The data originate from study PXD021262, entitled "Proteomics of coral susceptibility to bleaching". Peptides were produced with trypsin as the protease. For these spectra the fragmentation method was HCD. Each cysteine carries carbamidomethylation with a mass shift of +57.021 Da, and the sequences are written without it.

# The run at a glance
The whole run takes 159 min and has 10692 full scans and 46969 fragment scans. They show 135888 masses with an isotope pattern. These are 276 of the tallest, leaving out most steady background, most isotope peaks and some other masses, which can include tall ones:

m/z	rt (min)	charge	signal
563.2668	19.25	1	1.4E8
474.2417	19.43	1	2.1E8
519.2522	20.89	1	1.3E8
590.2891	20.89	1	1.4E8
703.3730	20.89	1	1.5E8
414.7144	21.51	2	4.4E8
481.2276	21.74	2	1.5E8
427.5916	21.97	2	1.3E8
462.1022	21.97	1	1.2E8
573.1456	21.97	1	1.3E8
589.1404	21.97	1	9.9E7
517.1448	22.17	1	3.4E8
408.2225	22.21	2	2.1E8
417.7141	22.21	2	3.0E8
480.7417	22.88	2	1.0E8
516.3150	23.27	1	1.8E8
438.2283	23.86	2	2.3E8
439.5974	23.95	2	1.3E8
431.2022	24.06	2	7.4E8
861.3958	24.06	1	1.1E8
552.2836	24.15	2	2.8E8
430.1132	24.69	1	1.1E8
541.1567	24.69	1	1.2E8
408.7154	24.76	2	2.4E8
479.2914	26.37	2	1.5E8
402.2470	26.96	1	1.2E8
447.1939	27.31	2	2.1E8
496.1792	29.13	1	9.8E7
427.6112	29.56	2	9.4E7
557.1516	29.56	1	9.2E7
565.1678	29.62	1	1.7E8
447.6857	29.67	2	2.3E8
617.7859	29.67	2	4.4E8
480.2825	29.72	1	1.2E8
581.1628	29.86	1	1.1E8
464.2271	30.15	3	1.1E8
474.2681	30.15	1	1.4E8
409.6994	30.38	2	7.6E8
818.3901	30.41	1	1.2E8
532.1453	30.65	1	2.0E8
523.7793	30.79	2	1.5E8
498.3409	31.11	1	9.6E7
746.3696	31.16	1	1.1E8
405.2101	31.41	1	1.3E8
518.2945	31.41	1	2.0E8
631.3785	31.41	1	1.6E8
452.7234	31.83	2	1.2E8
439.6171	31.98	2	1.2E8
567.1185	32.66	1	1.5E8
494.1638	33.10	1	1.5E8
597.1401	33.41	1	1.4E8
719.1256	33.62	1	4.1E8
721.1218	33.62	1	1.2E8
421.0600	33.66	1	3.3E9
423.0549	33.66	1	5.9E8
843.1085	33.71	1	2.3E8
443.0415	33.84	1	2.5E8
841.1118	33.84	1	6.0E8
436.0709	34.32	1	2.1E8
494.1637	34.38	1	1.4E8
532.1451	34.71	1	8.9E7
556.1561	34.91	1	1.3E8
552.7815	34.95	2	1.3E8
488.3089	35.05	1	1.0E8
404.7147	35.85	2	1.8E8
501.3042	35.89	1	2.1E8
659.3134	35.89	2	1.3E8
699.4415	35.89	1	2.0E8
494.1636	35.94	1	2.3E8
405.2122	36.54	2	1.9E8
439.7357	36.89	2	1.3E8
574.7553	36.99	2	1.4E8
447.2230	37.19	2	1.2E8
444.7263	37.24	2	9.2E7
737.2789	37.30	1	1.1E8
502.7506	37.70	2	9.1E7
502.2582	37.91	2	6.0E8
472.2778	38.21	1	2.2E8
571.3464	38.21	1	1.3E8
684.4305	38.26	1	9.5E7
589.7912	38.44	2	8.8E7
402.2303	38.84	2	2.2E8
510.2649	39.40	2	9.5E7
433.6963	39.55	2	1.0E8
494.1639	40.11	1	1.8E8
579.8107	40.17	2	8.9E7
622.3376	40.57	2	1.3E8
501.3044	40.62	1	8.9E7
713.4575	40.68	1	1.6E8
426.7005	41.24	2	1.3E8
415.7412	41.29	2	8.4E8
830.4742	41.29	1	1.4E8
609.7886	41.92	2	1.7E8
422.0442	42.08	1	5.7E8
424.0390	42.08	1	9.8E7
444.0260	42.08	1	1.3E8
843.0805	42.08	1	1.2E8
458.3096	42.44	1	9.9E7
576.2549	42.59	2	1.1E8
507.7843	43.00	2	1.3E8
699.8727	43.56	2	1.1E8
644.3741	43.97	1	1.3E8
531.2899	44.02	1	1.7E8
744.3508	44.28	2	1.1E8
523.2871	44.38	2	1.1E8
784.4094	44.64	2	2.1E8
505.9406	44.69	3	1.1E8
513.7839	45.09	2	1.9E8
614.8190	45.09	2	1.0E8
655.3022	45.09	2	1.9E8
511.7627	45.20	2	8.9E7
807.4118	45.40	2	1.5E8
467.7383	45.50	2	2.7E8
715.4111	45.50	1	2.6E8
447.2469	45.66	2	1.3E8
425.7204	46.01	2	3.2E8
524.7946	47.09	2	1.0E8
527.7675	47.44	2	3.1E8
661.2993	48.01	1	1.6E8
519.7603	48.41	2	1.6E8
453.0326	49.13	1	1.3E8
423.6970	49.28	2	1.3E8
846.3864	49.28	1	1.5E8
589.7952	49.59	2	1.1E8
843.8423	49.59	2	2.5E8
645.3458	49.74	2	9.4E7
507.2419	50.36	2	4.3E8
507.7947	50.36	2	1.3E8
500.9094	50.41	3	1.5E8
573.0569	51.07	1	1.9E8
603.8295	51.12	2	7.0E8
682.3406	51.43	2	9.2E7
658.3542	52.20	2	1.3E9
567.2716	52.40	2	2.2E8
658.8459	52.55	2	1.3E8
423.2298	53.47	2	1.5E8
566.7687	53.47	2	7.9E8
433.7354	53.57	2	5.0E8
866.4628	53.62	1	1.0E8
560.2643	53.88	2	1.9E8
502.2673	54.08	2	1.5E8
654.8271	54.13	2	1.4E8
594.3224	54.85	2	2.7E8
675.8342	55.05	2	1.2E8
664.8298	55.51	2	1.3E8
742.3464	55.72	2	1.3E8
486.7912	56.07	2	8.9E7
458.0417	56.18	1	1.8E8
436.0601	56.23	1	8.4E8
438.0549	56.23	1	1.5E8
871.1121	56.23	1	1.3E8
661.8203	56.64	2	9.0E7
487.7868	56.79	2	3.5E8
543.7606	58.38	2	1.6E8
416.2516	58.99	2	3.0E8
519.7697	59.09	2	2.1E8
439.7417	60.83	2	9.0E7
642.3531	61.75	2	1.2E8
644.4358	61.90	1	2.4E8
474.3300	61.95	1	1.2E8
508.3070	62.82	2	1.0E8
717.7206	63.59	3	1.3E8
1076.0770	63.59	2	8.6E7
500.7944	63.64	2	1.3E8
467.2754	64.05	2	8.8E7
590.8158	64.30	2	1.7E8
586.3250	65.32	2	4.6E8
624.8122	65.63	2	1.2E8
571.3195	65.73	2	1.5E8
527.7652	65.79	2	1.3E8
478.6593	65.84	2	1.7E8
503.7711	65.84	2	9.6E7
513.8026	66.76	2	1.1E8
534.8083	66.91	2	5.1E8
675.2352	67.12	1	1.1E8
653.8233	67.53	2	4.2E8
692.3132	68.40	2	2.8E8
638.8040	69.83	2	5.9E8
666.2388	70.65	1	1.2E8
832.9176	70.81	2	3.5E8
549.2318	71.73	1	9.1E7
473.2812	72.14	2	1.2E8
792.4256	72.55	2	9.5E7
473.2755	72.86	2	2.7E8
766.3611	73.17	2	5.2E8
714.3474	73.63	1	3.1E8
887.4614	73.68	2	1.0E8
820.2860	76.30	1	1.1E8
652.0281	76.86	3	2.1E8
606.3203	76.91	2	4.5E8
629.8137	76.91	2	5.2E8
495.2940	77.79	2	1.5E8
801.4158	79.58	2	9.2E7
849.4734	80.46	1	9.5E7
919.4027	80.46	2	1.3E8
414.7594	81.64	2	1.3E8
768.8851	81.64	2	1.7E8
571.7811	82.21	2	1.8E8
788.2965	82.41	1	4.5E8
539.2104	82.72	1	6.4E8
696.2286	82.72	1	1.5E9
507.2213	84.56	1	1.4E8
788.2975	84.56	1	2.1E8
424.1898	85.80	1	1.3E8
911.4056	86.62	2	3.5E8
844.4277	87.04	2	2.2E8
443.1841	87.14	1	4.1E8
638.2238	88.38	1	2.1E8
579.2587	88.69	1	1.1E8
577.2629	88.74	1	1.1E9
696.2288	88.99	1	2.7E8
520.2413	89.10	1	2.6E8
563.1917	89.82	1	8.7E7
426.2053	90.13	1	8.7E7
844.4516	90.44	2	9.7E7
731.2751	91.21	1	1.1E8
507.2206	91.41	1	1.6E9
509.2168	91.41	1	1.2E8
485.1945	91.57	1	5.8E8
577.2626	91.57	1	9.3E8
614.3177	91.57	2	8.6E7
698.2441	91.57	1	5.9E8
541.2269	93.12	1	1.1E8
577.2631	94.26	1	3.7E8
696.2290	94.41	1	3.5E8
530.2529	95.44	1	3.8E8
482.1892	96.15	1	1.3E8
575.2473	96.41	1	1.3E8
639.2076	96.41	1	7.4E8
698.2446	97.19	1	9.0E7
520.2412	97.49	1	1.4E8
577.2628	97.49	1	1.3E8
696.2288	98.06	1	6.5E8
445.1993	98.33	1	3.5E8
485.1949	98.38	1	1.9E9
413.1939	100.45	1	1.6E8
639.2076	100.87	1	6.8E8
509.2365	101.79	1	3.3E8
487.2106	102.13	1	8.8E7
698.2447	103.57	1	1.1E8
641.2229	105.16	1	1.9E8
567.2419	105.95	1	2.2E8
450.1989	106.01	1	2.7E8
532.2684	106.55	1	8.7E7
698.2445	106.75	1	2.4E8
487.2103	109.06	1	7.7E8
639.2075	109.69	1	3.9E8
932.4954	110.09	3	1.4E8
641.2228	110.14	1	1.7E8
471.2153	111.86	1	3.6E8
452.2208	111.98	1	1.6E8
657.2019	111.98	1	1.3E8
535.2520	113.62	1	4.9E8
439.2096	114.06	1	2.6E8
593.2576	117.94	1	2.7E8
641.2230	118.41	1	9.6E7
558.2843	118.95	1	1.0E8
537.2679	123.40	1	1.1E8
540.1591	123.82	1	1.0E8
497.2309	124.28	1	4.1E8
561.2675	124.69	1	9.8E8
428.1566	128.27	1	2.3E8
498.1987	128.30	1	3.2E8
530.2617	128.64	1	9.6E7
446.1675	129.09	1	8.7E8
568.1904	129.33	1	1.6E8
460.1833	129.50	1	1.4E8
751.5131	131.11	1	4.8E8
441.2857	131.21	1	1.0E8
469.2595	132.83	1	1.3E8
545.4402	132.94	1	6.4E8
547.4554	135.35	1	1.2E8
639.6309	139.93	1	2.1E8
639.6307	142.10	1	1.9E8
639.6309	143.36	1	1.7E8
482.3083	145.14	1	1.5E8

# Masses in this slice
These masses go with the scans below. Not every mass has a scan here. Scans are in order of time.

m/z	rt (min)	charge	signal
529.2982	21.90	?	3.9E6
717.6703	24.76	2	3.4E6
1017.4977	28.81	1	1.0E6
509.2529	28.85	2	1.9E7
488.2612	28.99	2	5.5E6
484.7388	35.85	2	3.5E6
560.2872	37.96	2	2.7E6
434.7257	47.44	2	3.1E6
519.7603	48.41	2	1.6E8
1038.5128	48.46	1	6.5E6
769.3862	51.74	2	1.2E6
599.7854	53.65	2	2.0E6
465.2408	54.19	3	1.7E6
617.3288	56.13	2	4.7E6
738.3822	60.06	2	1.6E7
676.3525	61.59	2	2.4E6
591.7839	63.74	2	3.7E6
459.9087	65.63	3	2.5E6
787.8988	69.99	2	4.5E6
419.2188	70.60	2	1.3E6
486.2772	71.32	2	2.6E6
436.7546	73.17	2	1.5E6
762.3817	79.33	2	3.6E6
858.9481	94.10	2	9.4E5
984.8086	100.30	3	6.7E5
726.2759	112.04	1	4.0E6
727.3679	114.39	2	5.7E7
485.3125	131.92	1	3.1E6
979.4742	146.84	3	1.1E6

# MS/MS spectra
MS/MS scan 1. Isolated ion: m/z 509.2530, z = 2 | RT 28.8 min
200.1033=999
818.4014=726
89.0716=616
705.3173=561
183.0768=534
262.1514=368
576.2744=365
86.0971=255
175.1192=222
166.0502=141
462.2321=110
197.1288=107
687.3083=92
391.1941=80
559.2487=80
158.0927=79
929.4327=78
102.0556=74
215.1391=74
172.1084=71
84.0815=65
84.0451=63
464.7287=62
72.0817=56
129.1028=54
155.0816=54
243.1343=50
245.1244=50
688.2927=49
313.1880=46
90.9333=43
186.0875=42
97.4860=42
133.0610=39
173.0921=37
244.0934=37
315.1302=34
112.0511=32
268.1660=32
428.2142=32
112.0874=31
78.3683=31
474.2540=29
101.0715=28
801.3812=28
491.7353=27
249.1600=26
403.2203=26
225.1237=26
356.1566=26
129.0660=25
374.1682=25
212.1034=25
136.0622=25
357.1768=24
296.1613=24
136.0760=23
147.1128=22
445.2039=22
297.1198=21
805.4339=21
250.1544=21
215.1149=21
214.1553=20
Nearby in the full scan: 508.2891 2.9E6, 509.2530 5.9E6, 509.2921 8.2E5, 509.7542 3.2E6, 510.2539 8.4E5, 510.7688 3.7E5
Assignments: {"y1 +R": 175.1192, "y2 +S": 262.1514, "y3 +E": 391.1941, "y4 +A": 462.2321, "y5 +N": 576.2744, "y6 +E": 705.3173, "y7 +I": 818.4014, "b2 +AQ": 200.1033, "b3 +I": 313.1880, "y1-NH3": 158.0927, "y2-NH3": 245.1244, "y3-NH3": 374.1682, "y4-NH3": 445.2039, "y5-NH3": 559.2487, "y6-H2O": 687.3083, "y6-NH3": 688.2927, "y7-NH3": 801.3812, "y8-NH3": 929.4327, "y8-H2O++": 464.7287, "b2-NH3": 183.0768, "b3-NH3": 296.1613, "a2": 172.1084, "internal NA": 186.0875, "internal IE-CO": 215.1391, "internal IE-H2O": 225.1237, "internal IE": 243.1343, "internal EN": 244.0934, "internal ENA-H2O": 297.1198, "internal ENA": 315.1302, "internal IEN": 357.1768, "internal IENA": 428.2142, "imm. E-H2O": 84.0451, "imm. L/I": 86.0971, "imm. Q": 101.0715, "imm. E": 102.0556, "imm. R-NH3": 112.0874}
Peptide: AQIENAESR (confidence 99%)

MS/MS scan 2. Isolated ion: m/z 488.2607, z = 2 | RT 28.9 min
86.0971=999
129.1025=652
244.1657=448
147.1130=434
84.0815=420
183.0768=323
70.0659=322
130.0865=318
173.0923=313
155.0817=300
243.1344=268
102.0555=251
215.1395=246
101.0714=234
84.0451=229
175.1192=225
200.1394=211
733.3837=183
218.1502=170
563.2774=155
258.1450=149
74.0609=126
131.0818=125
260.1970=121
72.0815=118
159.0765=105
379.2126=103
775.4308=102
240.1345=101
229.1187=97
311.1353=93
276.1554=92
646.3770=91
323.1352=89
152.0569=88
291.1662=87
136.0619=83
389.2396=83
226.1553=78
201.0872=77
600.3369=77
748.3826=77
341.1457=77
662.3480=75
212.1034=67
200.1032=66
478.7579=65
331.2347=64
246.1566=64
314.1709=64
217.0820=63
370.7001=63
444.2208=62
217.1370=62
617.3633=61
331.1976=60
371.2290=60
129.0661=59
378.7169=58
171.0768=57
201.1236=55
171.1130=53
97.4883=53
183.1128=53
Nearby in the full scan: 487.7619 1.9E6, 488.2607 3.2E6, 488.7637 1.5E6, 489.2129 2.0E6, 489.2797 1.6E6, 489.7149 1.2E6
Assignments: {"y1 +K": 147.1130, "y3 +SG": 291.1662, "y6 +GSQ": 563.2774, "y7 +V": 662.3480, "y8 +A": 733.3837, "b2 +IE": 243.1344, "b3 +A": 314.1709, "y1-H2O": 129.1025, "y1-NH3": 130.0865, "a2": 215.1395, "imm. V": 72.0815, "imm. E-H2O": 84.0451, "imm. K-NH3": 84.0815, "imm. L/I": 86.0971, "imm. Q": 101.0714, "imm. E": 102.0555}
Peptide: IEAVGSQSGK (confidence 99%)

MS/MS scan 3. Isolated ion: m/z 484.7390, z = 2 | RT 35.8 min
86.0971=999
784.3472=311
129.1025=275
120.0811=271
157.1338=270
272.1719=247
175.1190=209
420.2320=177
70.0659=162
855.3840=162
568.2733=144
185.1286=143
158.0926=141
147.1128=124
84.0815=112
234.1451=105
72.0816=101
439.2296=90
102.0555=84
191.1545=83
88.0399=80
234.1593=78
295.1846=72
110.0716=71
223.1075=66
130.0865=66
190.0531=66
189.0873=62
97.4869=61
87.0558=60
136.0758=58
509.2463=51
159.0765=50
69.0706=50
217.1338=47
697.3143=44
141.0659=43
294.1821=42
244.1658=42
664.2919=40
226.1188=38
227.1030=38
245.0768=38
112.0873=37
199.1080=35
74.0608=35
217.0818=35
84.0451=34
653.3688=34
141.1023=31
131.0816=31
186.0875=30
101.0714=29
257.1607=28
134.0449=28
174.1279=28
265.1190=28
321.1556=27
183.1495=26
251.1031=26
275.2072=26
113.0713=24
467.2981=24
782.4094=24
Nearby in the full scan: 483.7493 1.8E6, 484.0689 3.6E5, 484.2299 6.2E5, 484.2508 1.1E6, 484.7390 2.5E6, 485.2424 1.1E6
Assignments: {"y1 +R": 175.1190, "y3 +TY": 439.2296, "y4 +E": 568.2733, "y5 +E": 697.3143, "y6 +S": 784.3472, "y7 +A": 855.3840, "b2 +IA": 185.1286, "y1-NH3": 158.0926, "y2-NH3": 321.1556, "a2": 157.1338, "a3": 244.1658, "internal AS-CO": 131.0816, "internal AS-H2O": 141.0659, "internal AS": 159.0765, "internal SE-CO": 189.0873, "internal SE": 217.0818, "internal TY": 265.1190, "imm. T": 74.0608, "imm. E-H2O": 84.0451, "imm. L/I": 86.0971, "imm. E": 102.0555, "imm. R-NH3": 112.0873, "imm. Y": 136.0758}
Peptide: IASEETYR (confidence 99%)

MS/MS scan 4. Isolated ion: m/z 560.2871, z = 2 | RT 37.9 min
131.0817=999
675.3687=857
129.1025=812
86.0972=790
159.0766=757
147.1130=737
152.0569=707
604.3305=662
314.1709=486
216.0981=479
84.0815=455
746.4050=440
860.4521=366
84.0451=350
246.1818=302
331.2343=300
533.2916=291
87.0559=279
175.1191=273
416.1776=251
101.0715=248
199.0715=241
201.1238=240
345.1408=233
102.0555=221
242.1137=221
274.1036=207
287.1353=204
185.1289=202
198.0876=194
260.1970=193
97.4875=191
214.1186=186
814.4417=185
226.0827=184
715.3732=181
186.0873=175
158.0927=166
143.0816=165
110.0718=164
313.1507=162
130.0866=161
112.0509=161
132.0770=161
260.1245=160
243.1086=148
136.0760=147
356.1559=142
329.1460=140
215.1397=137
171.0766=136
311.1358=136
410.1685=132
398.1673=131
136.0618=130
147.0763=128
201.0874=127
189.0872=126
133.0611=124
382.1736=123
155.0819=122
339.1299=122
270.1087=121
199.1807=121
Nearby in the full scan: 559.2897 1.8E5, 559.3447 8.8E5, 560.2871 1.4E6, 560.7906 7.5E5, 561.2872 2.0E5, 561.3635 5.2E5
Assignments: {"y1 +K": 147.1130, "y2 +L": 260.1970, "y3 +A": 331.2343, "y5 +SD": 533.2916, "y6 +A": 604.3305, "y7 +A": 675.3687, "y8 +A": 746.4050, "y9 +N": 860.4521, "b2 +SA": 159.0766, "b3 +T": 260.1245, "y1-H2O": 129.1025, "y1-NH3": 130.0866, "b3-H2O": 242.1137, "b4-H2O": 356.1559, "a2": 131.0817, "internal AAA": 214.1186, "internal ASD": 274.1036, "internal ATN": 287.1353, "internal AASD": 345.1408, "imm. K-NH3": 84.0815, "imm. L/I": 86.0972, "imm. N": 87.0559}
Peptide: SATNAAASDALK (confidence 99%)

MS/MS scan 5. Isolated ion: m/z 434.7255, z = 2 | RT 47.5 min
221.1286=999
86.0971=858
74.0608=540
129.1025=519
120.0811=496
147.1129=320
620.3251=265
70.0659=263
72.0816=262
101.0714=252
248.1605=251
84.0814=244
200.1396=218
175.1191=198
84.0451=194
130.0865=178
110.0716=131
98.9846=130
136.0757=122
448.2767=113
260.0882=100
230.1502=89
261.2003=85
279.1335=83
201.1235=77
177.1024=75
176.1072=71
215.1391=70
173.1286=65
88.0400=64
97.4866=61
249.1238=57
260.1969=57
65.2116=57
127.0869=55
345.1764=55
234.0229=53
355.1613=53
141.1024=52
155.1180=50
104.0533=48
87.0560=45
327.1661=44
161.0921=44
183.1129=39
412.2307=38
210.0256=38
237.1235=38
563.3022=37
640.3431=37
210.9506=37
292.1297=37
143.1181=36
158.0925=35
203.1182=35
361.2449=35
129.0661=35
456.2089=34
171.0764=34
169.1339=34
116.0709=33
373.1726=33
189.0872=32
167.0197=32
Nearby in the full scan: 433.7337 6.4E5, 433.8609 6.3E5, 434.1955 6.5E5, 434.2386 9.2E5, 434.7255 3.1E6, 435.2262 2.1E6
Assignments: {"y1 +K": 147.1129, "y2 +T": 248.1605, "y3 +I": 361.2449, "y4 +S": 448.2767, "y5 +D": 563.3022, "y6 +G": 620.3251, "b2 +TF": 249.1238, "y1-H2O": 129.1025, "y1-NH3": 130.0865, "y2-H2O": 230.1502, "a1": 74.0608, "a2": 221.1286, "internal SI-CO": 173.1286, "internal SI-H2O": 183.1129, "internal SI": 201.1235, "internal IT": 215.1391, "internal GDS": 260.0882, "internal GDSI": 373.1726, "imm. K-NH3": 84.0814, "imm. L/I": 86.0971, "imm. D": 88.0400, "imm. F": 120.0811}
Peptide: TFGDSITK (confidence 99%)

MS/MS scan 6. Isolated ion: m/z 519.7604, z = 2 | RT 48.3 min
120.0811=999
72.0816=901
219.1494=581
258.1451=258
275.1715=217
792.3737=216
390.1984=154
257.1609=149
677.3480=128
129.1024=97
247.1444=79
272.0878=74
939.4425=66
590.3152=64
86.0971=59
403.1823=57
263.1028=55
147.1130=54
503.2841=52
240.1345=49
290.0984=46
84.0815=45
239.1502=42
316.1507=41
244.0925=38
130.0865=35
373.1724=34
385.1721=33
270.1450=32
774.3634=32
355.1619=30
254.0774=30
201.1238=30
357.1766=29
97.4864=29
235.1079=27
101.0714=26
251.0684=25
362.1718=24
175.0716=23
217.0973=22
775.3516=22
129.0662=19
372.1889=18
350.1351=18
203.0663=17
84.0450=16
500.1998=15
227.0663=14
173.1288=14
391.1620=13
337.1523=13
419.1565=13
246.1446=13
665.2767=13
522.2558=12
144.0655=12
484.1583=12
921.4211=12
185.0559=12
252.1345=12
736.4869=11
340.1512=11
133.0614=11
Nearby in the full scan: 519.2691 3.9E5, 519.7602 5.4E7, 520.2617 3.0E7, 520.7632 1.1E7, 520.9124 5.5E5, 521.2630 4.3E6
Assignments: {"y1 +K": 147.1130, "y2 +Q": 275.1715, "y3 +D": 390.1984, "y4 +L": 503.2841, "y5 +S": 590.3152, "y6 +S": 677.3480, "y7 +D": 792.3737, "y8 +F": 939.4425, "b2 +VF": 247.1444, "b3 +D": 362.1718, "y1-H2O": 129.1024, "y1-NH3": 130.0865, "y2-H2O": 257.1609, "y2-NH3": 258.1451, "y3-H2O": 372.1889, "y3-NH3": 373.1724, "y7-H2O": 774.3634, "y7-NH3": 775.3516, "a2": 219.1494, "internal SL-CO": 173.1288, "internal SS": 175.0716, "internal DS-H2O": 185.0559, "internal SL": 201.1238, "internal DS": 203.0663, "internal FD-CO": 235.1079, "internal DQ": 244.0925, "internal FD": 263.1028, "internal DSS-H2O": 272.0878, "internal DSS": 290.0984, "internal SLD": 316.1507, "internal FDS": 350.1351, "internal LDQ": 357.1766, "internal DSSL": 403.1823, "imm. V": 72.0816, "imm. Q-NH3": 84.0450, "imm. K-NH3": 84.0815, "imm. L/I": 86.0971, "imm. Q": 101.0714, "imm. F": 120.0811}
Peptide: VFDSSLDQK (confidence 99%)

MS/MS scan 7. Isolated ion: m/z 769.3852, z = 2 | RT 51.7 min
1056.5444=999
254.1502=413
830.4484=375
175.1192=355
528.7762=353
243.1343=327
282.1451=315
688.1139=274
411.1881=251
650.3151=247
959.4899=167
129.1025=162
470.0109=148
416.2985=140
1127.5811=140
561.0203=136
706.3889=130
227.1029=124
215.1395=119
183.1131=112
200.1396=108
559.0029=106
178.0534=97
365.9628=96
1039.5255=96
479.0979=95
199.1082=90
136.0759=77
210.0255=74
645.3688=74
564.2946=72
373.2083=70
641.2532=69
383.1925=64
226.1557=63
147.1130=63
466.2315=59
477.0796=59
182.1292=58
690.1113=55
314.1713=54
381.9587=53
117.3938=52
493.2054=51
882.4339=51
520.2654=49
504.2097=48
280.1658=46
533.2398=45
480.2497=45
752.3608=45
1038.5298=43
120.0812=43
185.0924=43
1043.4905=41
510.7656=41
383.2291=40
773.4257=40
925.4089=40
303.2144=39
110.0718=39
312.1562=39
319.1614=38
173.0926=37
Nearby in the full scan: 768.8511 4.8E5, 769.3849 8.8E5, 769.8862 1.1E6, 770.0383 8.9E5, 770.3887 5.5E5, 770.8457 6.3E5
Assignments: {"y1 +R": 175.1192, "y2 +K": 303.2144, "y3 +L": 416.2985, "y5 +ND": 645.3688, "y6 +Q": 773.4257, "y7 +G": 830.4484, "y8 +E": 959.4899, "y8++": 480.2497, "y9 +P": 1056.5444, "y9++": 528.7762, "y10 +A": 1127.5811, "y10++": 564.2946, "b3 +(-17.03)-QGI": 282.1451, "b4 +E": 411.1881, "y9-H2O": 1038.5298, "y9-NH3": 1039.5255, "y9-NH3++": 520.2654, "a3": 254.1502, "a4": 383.1925, "internal PE-CO": 199.1082, "internal IE-CO": 215.1395, "internal PE": 227.1029, "internal IE": 243.1343, "internal IEA": 314.1713, "internal PEGQND": 641.2532}
Peptide: (-17.03)-QGIEAPEGQNDLKR (confidence 99%)

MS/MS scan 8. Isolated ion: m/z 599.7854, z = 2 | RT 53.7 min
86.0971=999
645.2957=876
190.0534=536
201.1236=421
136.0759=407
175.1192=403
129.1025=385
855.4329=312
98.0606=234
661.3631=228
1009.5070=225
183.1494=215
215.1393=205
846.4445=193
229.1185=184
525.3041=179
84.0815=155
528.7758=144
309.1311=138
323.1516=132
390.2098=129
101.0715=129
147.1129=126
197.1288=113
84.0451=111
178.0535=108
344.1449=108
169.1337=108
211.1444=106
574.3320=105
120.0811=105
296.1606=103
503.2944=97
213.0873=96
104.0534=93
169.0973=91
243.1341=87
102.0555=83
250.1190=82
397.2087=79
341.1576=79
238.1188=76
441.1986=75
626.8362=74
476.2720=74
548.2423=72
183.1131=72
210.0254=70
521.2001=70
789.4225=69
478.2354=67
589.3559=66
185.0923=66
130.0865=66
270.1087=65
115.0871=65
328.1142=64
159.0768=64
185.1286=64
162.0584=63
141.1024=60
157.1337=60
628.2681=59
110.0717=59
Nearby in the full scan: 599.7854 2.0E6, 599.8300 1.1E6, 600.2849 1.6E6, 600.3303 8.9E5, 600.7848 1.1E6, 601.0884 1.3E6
Assignments: {"y1 +R": 175.1192, "y3 +SQ": 390.2098, "y4 +L": 503.2944, "y5 +A": 574.3320, "y6 +S": 661.3631, "y7 +Q": 789.4225, "y8 +G": 846.4445, "y9 +Y": 1009.5070, "b1 +(+42.01)-M(+15.99)": 190.0534, "a1": 162.0584, "imm. Q-NH3": 84.0451, "imm. L/I": 86.0971, "imm. Q": 101.0715, "imm. M": 104.0534, "imm. Y": 136.0759}
Peptide: (+42.01)-M(+15.99)YGQSALSQR (confidence 90%)

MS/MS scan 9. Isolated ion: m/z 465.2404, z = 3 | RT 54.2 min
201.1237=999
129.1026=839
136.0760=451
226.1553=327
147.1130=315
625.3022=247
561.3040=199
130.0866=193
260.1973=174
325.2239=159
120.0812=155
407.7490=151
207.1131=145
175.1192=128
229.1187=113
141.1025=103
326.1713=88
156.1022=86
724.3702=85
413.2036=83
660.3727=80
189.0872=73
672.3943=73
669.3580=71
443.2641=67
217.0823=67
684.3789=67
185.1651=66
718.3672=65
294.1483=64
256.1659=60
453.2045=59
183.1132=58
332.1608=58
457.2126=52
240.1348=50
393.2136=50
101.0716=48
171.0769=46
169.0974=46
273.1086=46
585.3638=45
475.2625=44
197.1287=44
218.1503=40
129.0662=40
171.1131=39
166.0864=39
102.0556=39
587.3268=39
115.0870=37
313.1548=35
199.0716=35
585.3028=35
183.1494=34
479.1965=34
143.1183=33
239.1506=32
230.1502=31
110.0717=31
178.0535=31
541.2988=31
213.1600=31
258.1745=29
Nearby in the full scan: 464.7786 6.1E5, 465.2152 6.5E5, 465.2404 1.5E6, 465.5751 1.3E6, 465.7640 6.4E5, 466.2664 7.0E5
Assignments: {"y1 +K": 147.1130, "y2 +M(+15.99)": 294.1483, "y3 +Y": 457.2126, "y5 +PA": 625.3022, "y5++": 313.1548, "y6 +V": 724.3702, "y8++ +PK": 475.2625, "b2 +DI": 229.1187, "y1-H2O": 129.1026, "y1-NH3": 130.0866, "y2-CH4SO": 230.1502, "y3-CH4SO": 393.2136, "y5-CH4SO": 561.3040, "y6-CH4SO": 660.3727, "y8-CH4SO++": 443.2641, "a2": 201.1237, "internal PKV": 325.2239, "internal PAY": 332.1608, "internal PAYM(+15.99)": 479.1965, "imm. Y": 136.0760}
Peptide: DITDPKVPAYM(+15.99)K (confidence 99%)

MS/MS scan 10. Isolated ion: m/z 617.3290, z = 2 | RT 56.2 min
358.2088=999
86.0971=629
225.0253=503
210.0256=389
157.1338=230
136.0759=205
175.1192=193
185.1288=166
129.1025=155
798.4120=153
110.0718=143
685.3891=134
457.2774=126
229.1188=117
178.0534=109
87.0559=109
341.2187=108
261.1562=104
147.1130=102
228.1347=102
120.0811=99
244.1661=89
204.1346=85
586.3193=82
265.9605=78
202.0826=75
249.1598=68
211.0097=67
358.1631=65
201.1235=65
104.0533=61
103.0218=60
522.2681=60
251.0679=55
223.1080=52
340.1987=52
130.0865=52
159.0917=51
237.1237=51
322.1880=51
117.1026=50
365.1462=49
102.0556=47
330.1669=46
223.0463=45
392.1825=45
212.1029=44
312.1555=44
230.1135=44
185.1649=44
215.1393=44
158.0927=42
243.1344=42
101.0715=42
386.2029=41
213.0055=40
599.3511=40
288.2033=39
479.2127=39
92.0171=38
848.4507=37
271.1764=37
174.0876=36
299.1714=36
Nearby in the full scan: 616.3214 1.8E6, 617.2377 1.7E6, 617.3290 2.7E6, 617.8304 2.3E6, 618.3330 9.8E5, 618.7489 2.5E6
Assignments: {"y1 +K": 147.1130, "y2 +G": 204.1346, "y3 +G": 261.1562, "y4 +P": 358.2088, "y5 +V": 457.2774, "y6 +E": 586.3193, "y7 +V": 685.3891, "y8 +Y": 848.4507, "b2 +LA": 185.1288, "b3 +N": 299.1714, "b4 +S": 386.2029, "y1-H2O": 129.1025, "y1-NH3": 130.0865, "y4-H2O": 340.1987, "a2": 157.1338, "a3": 271.1764, "internal NS-CO": 174.0876, "internal VE-CO": 201.1235, "internal NS": 202.0826, "internal PGG": 212.1029, "internal VE": 229.1188, "internal NSY": 365.1462, "internal YVE": 392.1825, "internal SYVE": 479.2127, "imm. L/I": 86.0971, "imm. N": 87.0559, "imm. E": 102.0556, "imm. Y": 136.0759}
Peptide: LANSYVEVPGGK (confidence 99%)

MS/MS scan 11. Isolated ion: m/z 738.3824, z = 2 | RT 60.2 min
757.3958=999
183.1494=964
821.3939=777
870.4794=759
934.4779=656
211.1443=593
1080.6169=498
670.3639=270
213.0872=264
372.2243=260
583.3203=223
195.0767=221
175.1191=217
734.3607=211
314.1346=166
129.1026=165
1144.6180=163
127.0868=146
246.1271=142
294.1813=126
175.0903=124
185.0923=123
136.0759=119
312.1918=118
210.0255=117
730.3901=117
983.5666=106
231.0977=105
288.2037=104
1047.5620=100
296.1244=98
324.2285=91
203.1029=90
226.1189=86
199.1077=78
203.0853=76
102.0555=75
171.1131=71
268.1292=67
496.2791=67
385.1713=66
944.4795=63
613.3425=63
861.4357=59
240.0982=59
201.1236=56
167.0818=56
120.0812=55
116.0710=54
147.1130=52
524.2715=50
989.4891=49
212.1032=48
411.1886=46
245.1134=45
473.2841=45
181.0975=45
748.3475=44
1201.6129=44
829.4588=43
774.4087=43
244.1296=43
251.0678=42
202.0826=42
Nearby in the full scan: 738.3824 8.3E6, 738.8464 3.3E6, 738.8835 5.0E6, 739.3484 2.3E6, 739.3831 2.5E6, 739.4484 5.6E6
Assignments: {"y1 +R": 175.1191, "y2 +L": 288.2037, "y4 +NA": 473.2841, "y7 +GGM(+15.99)": 734.3607, "y8 +S": 821.3939, "y9 +I": 934.4779, "y10 +I": 1047.5620, "y11 +P": 1144.6180, "b2 +ET": 231.0977, "y6-CH4SO": 613.3425, "y7-CH4SO": 670.3639, "y8-CH4SO": 757.3958, "y9-CH4SO": 870.4794, "y10-CH4SO": 983.5666, "y11-CH4SO": 1080.6169, "b2-H2O": 213.0872, "b3-H2O": 314.1346, "b4-H2O": 411.1886, "b5-H2O": 524.2715, "a1": 102.0555, "a2": 203.1029, "internal SGG": 202.0826, "internal TPI-H2O": 294.1813, "internal TPI": 312.1918, "internal PII": 324.2285}
Peptide: ETTPIISGGM(+15.99)NALR (confidence 99%)

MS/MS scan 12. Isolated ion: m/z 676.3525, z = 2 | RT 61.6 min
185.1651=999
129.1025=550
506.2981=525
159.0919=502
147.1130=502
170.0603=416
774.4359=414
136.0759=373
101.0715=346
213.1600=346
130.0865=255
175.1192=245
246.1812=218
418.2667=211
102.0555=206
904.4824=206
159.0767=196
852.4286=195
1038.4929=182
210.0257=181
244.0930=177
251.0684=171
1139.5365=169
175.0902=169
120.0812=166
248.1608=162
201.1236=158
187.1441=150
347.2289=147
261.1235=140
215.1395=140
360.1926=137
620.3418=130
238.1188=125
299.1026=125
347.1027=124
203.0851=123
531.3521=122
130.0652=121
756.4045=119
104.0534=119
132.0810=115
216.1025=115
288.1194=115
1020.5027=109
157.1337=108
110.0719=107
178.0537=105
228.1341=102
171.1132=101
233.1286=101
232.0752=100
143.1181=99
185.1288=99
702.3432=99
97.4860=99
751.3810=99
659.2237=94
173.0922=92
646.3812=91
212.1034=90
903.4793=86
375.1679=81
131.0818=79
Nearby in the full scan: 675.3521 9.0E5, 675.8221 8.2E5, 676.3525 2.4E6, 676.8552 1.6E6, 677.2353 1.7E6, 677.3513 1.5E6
Assignments: {"y1 +K": 147.1130, "y2 +V": 246.1812, "y4 +PY": 506.2981, "y5 +N": 620.3418, "y6 +M": 751.3810, "y7 +T": 852.4286, "y9 +GE": 1038.4929, "y10 +T": 1139.5365, "b2 +VL": 213.1600, "y1-H2O": 129.1025, "y1-NH3": 130.0865, "a2": 185.1651, "internal TGE": 288.1194, "internal PYV": 360.1926, "internal NPY": 375.1679, "imm. E": 102.0555, "imm. M": 104.0534, "imm. Y": 136.0759}
Peptide: VLTGETMNPYVK (confidence 99%)

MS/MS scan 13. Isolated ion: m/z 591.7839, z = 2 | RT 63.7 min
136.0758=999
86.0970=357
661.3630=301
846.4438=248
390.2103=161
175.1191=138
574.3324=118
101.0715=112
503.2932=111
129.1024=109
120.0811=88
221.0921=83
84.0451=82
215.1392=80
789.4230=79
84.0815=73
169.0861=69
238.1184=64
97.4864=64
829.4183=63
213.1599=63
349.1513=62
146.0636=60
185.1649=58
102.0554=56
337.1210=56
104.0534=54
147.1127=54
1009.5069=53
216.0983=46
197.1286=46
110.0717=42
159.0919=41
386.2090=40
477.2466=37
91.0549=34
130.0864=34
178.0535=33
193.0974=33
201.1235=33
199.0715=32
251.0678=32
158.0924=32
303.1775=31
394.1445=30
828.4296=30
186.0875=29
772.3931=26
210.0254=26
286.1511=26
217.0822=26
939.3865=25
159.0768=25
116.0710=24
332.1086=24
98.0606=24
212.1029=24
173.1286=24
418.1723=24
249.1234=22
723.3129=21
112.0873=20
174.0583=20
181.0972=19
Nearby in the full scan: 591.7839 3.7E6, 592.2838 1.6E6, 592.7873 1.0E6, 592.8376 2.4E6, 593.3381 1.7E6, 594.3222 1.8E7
Compared with scan 8, this peptide measures about 16.00 Da lighter. Recurring here: scan 8's y1, y3, y4, y5, y6, y7, y8 and y9.
Assignments: {"y1 +R": 175.1191, "y2 +Q": 303.1775, "y3 +S": 390.2103, "y4 +L": 503.2932, "y5 +A": 574.3324, "y6 +S": 661.3630, "y7 +Q": 789.4230, "y8 +G": 846.4438, "y9 +Y": 1009.5069, "b1 +(+42.01)-M": 174.0583, "b2 +Y": 337.1210, "b3 +G": 394.1445, "y1-NH3": 158.0924, "y2-NH3": 286.1511, "y7-NH3": 772.3931, "y7-H2O++": 386.2090, "y8-H2O": 828.4296, "y8-NH3": 829.4183, "a1": 146.0636, "internal SA": 159.0768, "internal LS-CO": 173.1286, "internal GQ": 186.0875, "internal YG-CO": 193.0974, "internal LS": 201.1235, "internal QS": 216.0983, "internal YG": 221.0921, "internal YGQ": 349.1513, "imm. Q-NH3": 84.0451, "imm. L/I": 86.0970, "imm. Q": 101.0715, "imm. M": 104.0534, "imm. R-NH3": 112.0873, "imm. Y": 136.0758}
Peptide: (+42.01)-MYGQSALSQR (confidence 99%)

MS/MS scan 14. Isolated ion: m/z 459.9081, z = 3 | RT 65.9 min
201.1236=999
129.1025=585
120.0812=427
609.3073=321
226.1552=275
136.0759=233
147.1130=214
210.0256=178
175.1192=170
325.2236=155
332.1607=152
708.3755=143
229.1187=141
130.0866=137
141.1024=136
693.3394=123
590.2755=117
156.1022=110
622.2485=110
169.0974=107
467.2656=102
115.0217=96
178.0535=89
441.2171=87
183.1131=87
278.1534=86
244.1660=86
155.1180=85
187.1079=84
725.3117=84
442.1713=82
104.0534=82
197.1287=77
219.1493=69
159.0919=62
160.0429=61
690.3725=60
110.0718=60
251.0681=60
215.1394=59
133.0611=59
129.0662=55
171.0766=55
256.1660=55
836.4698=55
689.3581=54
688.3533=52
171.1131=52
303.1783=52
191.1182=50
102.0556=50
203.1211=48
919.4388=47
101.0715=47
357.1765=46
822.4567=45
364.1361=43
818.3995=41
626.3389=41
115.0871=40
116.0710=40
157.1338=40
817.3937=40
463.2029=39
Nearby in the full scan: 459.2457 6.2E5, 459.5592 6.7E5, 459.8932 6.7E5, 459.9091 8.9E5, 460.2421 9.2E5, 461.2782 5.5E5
Compared with scan 9, the neutral mass is about 16.00 Da lighter. The peaks in common include that scan's b2 and y1. Moved by the same mass, divided by the ion's charge: that scan's y2 to 278.1534, y3 to 441.2171, y5 to 609.3073, y6 to 708.3755, y8++ to 467.2656.
Assignments: {"y1 +K": 147.1130, "y2 +M": 278.1534, "y3 +Y": 441.2171, "y5 +PA": 609.3073, "y6 +V": 708.3755, "y7 +K": 836.4698, "y8++ +P": 467.2656, "b2 +DI": 229.1187, "y1-H2O": 129.1025, "y1-NH3": 130.0866, "a2": 201.1236, "prec++": 689.3581, "internal PKV": 325.2236, "internal PAY": 332.1607, "internal PAYM": 463.2029, "imm. M": 104.0534, "imm. Y": 136.0759}
Peptide: DITDPKVPAYMK (confidence 99%)

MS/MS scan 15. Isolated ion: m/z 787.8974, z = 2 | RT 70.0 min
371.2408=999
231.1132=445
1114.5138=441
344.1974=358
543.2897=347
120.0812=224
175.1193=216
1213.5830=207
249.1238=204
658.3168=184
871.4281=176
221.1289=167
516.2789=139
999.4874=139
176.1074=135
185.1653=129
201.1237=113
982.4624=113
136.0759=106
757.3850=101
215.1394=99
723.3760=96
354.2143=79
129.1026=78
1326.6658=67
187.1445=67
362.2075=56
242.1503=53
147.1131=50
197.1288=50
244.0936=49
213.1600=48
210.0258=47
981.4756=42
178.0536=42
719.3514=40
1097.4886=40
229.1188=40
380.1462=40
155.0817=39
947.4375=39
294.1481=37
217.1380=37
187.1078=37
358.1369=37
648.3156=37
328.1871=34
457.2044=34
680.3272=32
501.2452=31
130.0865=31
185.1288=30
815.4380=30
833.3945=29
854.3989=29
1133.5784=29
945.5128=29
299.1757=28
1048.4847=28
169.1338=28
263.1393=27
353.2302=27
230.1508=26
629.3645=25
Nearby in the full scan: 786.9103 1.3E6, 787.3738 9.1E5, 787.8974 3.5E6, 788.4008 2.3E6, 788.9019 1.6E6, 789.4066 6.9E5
Assignments: {"y1 +R": 175.1193, "y3 +PV": 371.2408, "y5 +GD": 543.2897, "y6 +D": 658.3168, "y7 +V": 757.3850, "y8 +N": 871.4281, "y9 +Q": 999.4874, "y10 +D": 1114.5138, "y11 +V": 1213.5830, "y12 +L": 1326.6658, "b2 +FT": 249.1238, "b3 +L": 362.2075, "y3-H2O": 353.2302, "y3-NH3": 354.2143, "y8-NH3": 854.3989, "y9-H2O": 981.4756, "y9-NH3": 982.4624, "y10-NH3": 1097.4886, "b2-H2O": 231.1132, "b3-H2O": 344.1974, "a2": 221.1289, "internal PV-CO": 169.1338, "internal LV-CO": 185.1653, "internal TL-CO": 187.1445, "internal PV": 197.1288, "internal LV": 213.1600, "internal TL": 215.1394, "internal DQ": 244.0936, "internal LVD": 328.1871, "internal DQN": 358.1369, "internal VDQN": 457.2044, "imm. F": 120.0812}
Peptide: FTLVDQNVDGDPVR (confidence 99%)

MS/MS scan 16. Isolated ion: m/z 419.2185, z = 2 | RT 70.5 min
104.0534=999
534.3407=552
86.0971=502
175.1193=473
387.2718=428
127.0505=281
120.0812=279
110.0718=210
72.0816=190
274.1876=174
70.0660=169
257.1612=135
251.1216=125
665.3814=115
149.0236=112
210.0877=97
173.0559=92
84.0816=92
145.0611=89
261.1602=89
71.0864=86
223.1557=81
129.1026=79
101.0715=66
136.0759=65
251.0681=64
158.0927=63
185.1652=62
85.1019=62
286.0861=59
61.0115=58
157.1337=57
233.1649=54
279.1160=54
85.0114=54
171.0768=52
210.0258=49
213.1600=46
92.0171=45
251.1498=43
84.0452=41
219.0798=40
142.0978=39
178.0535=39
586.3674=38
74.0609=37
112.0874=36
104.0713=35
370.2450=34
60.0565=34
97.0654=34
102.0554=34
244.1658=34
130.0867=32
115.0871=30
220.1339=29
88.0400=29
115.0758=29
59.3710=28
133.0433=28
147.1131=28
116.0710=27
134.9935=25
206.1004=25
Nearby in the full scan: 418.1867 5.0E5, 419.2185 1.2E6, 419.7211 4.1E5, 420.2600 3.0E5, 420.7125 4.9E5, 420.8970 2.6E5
Assignments: {"y1 +R": 175.1193, "y2 +V": 274.1876, "y3 +L": 387.2718, "y4 +F": 534.3407, "y5 +M": 665.3814, "b2 +GD": 173.0559, "y1-NH3": 158.0927, "y2-NH3": 257.1612, "y3-NH3": 370.2450, "b3-H2O": 286.0861, "a2": 145.0611, "internal LV-CO": 185.1652, "internal LV": 213.1600, "internal FL-CO": 233.1649, "internal MF-CO": 251.1216, "internal FL": 261.1602, "internal MF": 279.1160, "imm. V": 72.0816, "imm. L/I": 86.0971, "imm. D": 88.0400, "imm. M": 104.0534, "imm. R-NH3": 112.0874, "imm. F": 120.0812}
Peptide: GDMFLVR (confidence 98%)

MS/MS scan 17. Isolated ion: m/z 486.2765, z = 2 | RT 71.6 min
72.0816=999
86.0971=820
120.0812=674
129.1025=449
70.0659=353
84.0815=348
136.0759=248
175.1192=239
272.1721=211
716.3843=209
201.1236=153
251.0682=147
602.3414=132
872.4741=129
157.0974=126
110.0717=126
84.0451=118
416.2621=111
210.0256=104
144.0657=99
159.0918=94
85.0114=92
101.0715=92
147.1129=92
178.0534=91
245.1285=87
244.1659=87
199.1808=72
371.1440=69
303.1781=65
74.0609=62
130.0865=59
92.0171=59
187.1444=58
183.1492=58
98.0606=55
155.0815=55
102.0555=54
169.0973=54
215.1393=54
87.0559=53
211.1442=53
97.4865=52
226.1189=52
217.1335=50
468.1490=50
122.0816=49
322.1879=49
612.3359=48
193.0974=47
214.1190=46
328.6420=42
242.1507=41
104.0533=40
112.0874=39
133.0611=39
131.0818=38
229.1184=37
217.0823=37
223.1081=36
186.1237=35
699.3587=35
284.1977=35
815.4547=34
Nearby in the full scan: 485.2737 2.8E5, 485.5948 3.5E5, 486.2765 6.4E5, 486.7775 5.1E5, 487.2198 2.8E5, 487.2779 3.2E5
Assignments: {"y1 +R": 175.1192, "y2 +Q": 303.1781, "y3 +L": 416.2621, "y4 +W": 602.3414, "y5 +N": 716.3843, "y6 +V": 815.4547, "y7 +G": 872.4741, "b2 +VG": 157.0974, "y5-NH3": 699.3587, "a2": 129.1025, "internal VN-CO": 186.1237, "internal VN": 214.1190, "internal LQ": 242.1507, "imm. V": 72.0816, "imm. Q-NH3": 84.0451, "imm. L/I": 86.0971, "imm. N": 87.0559, "imm. Q": 101.0715, "imm. R-NH3": 112.0874, "imm. W": 159.0918}
Peptide: VGVNWLQR (confidence 98%)

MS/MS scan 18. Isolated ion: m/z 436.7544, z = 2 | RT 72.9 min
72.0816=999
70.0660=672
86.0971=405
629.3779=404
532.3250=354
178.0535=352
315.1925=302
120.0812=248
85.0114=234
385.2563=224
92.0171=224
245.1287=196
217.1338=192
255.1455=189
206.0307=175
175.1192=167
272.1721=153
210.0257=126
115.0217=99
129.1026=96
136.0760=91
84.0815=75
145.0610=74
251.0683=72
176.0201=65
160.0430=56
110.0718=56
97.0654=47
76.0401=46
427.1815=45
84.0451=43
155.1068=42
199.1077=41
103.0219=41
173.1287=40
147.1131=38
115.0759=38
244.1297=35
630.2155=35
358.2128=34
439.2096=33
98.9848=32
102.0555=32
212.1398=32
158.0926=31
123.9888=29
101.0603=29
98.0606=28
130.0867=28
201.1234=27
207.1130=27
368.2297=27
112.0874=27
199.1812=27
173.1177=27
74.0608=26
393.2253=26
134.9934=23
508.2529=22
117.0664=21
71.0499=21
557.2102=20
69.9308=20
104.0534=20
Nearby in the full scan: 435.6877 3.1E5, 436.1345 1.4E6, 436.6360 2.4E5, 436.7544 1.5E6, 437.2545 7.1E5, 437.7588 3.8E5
Assignments: {"y1 +R": 175.1192, "y2 +P": 272.1721, "y3 +L": 385.2563, "y4 +F": 532.3250, "y5 +P": 629.3779, "y5++": 315.1925, "b2 +SG": 145.0610, "b3 +V": 244.1297, "y1-NH3": 158.0926, "y2-NH3": 255.1455, "y3-NH3": 368.2297, "a2": 117.0664, "internal PF-CO": 217.1338, "internal PF": 245.1287, "internal PFL": 358.2128, "imm. P": 70.0660, "imm. V": 72.0816, "imm. L/I": 86.0971, "imm. R-NH3": 112.0874, "imm. F": 120.0812}
Peptide: SGVPFLPR (confidence 99%)

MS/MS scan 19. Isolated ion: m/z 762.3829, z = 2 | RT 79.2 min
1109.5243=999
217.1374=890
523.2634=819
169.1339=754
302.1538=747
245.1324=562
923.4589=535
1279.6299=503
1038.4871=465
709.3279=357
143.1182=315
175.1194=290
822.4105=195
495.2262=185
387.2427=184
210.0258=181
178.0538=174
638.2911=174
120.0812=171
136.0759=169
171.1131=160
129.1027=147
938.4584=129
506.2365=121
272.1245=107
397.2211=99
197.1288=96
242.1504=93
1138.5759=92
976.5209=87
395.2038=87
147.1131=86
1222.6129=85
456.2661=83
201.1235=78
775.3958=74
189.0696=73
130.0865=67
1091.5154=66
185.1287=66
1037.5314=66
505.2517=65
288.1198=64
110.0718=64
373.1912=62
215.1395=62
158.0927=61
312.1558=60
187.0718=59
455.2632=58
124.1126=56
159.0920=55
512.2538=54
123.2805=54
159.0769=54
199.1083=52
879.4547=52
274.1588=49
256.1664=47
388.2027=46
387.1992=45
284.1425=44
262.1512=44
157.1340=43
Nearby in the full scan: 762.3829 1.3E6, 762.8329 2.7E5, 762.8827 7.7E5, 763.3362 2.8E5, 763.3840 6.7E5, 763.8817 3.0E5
Assignments: {"y1 +R": 175.1194, "y3 +GY": 395.2038, "y4 +Q": 523.2634, "y5 +D": 638.2911, "y6 +A": 709.3279, "y7 +L": 822.4105, "y8 +T": 923.4589, "y9 +D": 1038.4871, "y10 +A": 1109.5243, "y11 +I": 1222.6129, "y12 +G": 1279.6299, "b2 +LM": 245.1324, "b3 +G": 302.1538, "y1-NH3": 158.0927, "y4-H2O": 505.2517, "y4-NH3": 506.2365, "y10-H2O": 1091.5154, "b3-H2O": 284.1425, "a2": 217.1374, "a3": 274.1588, "internal GI-CO": 143.1182, "internal IA-CO": 157.1340, "internal AD-CO": 159.0769, "internal GI": 171.1131, "internal IA": 185.1287, "internal AD": 187.0718, "internal MG": 189.0696, "internal TL-H2O": 197.1288, "internal TL": 215.1395, "internal GIA": 242.1504, "internal ADT": 288.1198, "internal MGIA": 373.1912, "imm. Y": 136.0759}
Peptide: LMGIADTLADQGYR (confidence 99%)

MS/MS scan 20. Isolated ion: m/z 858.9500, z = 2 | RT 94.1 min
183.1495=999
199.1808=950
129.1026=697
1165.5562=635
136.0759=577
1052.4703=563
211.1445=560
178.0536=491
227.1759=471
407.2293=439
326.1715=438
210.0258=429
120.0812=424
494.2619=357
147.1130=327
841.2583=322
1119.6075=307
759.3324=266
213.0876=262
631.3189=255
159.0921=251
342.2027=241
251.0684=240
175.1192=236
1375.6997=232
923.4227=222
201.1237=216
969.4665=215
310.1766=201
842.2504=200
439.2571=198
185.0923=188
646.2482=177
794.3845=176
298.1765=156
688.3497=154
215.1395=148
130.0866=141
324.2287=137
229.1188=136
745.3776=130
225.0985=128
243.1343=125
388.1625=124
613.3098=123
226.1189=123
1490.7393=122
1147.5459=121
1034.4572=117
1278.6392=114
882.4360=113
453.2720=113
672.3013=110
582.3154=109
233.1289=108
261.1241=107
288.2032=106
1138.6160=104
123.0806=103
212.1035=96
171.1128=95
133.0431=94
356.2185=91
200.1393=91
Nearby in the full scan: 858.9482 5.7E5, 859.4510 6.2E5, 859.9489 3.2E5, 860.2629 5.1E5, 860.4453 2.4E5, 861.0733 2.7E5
Assignments: nothing assigned
Peptide: no peptide assigned

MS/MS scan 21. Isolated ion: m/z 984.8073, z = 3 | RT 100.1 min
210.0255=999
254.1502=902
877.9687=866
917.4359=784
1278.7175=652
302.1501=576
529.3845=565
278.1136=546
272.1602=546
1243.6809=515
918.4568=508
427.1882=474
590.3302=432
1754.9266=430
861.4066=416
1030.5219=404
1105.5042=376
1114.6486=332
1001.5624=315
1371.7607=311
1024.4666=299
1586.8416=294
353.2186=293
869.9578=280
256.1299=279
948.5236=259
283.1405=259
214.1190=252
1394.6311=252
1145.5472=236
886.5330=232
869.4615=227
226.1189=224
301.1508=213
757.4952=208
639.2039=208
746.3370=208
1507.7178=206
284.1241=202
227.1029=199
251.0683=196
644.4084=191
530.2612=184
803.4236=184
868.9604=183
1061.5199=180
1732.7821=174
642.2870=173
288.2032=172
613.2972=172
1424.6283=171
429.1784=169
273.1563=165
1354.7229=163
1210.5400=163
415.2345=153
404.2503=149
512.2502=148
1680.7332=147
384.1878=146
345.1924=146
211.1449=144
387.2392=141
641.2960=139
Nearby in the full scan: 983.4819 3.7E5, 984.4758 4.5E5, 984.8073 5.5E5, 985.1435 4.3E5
Assignments: {"y3 +KEK": 404.2503, "y4 +W": 590.3302, "y7 +PDD": 917.4359, "y8 +L": 1030.5219, "y9 +D": 1145.5472, "y14": 1680.7332, "y19++": 1105.5042, "b3 +GIT": 272.1602, "b3-H2O": 254.1502, "b4-H2O": 353.2186, "b26-NH3++": 1394.6311, "internal APG": 226.1189, "internal VNS-H2O": 283.1405, "internal VNS": 301.1508, "internal PGF": 302.1501, "internal PGFI": 415.2345, "internal PGFID": 530.2612, "internal PDDWK": 642.2870}
Peptide: GITVNSVAPGFIDTDM(+15.99)TADLPDDWKEK via the M+1 peak (confidence 70%); else GITVNSVAP(+15.99)GFIDTDMTADLPDDWKEK via the M+1 peak (confidence 15%)

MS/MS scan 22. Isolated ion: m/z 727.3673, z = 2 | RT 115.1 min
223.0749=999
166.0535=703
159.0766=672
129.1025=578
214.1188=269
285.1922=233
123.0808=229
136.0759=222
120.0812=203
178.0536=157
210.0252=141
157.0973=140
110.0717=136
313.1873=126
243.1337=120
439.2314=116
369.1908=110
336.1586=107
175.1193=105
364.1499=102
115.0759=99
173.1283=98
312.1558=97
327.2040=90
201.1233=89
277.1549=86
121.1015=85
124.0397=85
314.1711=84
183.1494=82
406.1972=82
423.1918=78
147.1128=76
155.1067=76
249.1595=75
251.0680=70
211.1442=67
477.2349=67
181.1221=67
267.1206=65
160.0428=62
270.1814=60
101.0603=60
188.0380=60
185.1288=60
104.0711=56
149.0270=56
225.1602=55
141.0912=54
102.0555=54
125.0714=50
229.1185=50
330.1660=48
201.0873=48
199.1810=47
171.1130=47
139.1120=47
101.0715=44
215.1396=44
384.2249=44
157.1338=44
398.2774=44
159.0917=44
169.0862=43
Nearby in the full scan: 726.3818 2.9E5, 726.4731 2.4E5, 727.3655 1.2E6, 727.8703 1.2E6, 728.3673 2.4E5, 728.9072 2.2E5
Assignments: {"y1 +M(+15.99)": 166.0535, "y2 +G": 223.0749, "y3 +L": 336.1586, "y4 +S": 423.1918, "b2 +GV": 157.0973, "b4 +AV": 327.2040, "y2-CH4SO": 159.0766, "a2": 129.1025, "internal VAV": 270.1814, "internal LES-H2O": 312.1558, "internal LES": 330.1660, "internal YLE": 406.1972, "imm. E": 102.0555, "imm. Y": 136.0759}
Peptide: GVAVIADYLESLGM(+15.99) (confidence 60%)

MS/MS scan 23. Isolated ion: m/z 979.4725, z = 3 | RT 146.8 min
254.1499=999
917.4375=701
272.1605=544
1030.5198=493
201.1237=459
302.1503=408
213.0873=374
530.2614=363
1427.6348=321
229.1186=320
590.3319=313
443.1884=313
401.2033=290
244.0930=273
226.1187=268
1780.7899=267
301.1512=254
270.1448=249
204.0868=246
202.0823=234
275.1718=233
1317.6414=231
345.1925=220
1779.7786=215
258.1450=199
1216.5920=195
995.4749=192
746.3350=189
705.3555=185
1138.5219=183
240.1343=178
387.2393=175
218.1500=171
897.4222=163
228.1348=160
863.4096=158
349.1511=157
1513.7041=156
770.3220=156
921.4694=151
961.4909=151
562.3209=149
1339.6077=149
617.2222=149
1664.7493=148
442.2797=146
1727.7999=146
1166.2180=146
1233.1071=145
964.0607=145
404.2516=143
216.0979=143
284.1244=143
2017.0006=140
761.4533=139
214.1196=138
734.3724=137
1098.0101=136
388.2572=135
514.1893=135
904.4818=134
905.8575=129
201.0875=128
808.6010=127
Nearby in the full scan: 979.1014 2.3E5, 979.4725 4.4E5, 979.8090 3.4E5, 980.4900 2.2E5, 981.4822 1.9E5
Assignments: {"y3 +KEK": 404.2516, "y4 +W": 590.3319, "y5 +D": 705.3555, "y7 +PD": 917.4375, "y8 +L": 1030.5198, "y10 +AD": 1216.5920, "y11 +T": 1317.6414, "y14 +TDM": 1664.7493, "y15 +D": 1779.7786, "b3 +GIT": 272.1605, "y2-H2O": 258.1450, "b3-H2O": 254.1499, "internal APG": 226.1187, "internal PGF": 302.1503, "internal VN(+0.98)SV": 401.2033, "internal PGFID": 530.2614, "y15 13C": 1780.7899}
Peptide: GITVN(+0.98)SVAPGFIDTDMTADLPDDWKEK (confidence 60%); else GITVNSVAPGFIDTDMTADLPDDWKEK via the M+1 peak (confidence 30%)

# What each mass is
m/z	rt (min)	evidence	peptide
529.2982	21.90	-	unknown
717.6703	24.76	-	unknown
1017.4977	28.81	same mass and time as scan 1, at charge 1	AQIENAESR
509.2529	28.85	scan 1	AQIENAESR
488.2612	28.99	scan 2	IEAVGSQSGK
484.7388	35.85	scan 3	IASEETYR
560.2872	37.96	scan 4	SATNAAASDALK
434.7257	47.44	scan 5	TFGDSITK
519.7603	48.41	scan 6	VFDSSLDQK
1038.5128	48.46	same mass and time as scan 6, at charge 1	VFDSSLDQK
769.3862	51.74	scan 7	(-17.03)-QGIEAPEGQNDLKR
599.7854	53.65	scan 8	(+42.01)-M(+15.99)YGQSALSQR
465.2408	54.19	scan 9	DITDPKVPAYM(+15.99)K
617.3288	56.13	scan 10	LANSYVEVPGGK
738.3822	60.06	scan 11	ETTPIISGGM(+15.99)NALR
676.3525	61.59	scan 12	VLTGETMNPYVK
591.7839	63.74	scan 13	(+42.01)-MYGQSALSQR
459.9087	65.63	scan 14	DITDPKVPAYMK
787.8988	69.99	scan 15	FTLVDQNVDGDPVR
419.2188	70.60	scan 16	GDMFLVR
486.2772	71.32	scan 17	VGVNWLQR
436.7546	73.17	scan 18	SGVPFLPR
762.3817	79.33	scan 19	LMGIADTLADQGYR
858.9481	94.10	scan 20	unknown
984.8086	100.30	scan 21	GITVNSVAPGFIDTDM(+15.99)TADLPDDWKEK via the M+1 peak (site uncertain)
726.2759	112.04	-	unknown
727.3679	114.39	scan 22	GVAVIADYLESLGM(+15.99) (uncertain)
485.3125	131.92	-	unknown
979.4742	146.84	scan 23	GITVN(+0.98)SVAPGFIDTDMTADLPDDWKEK (uncertain)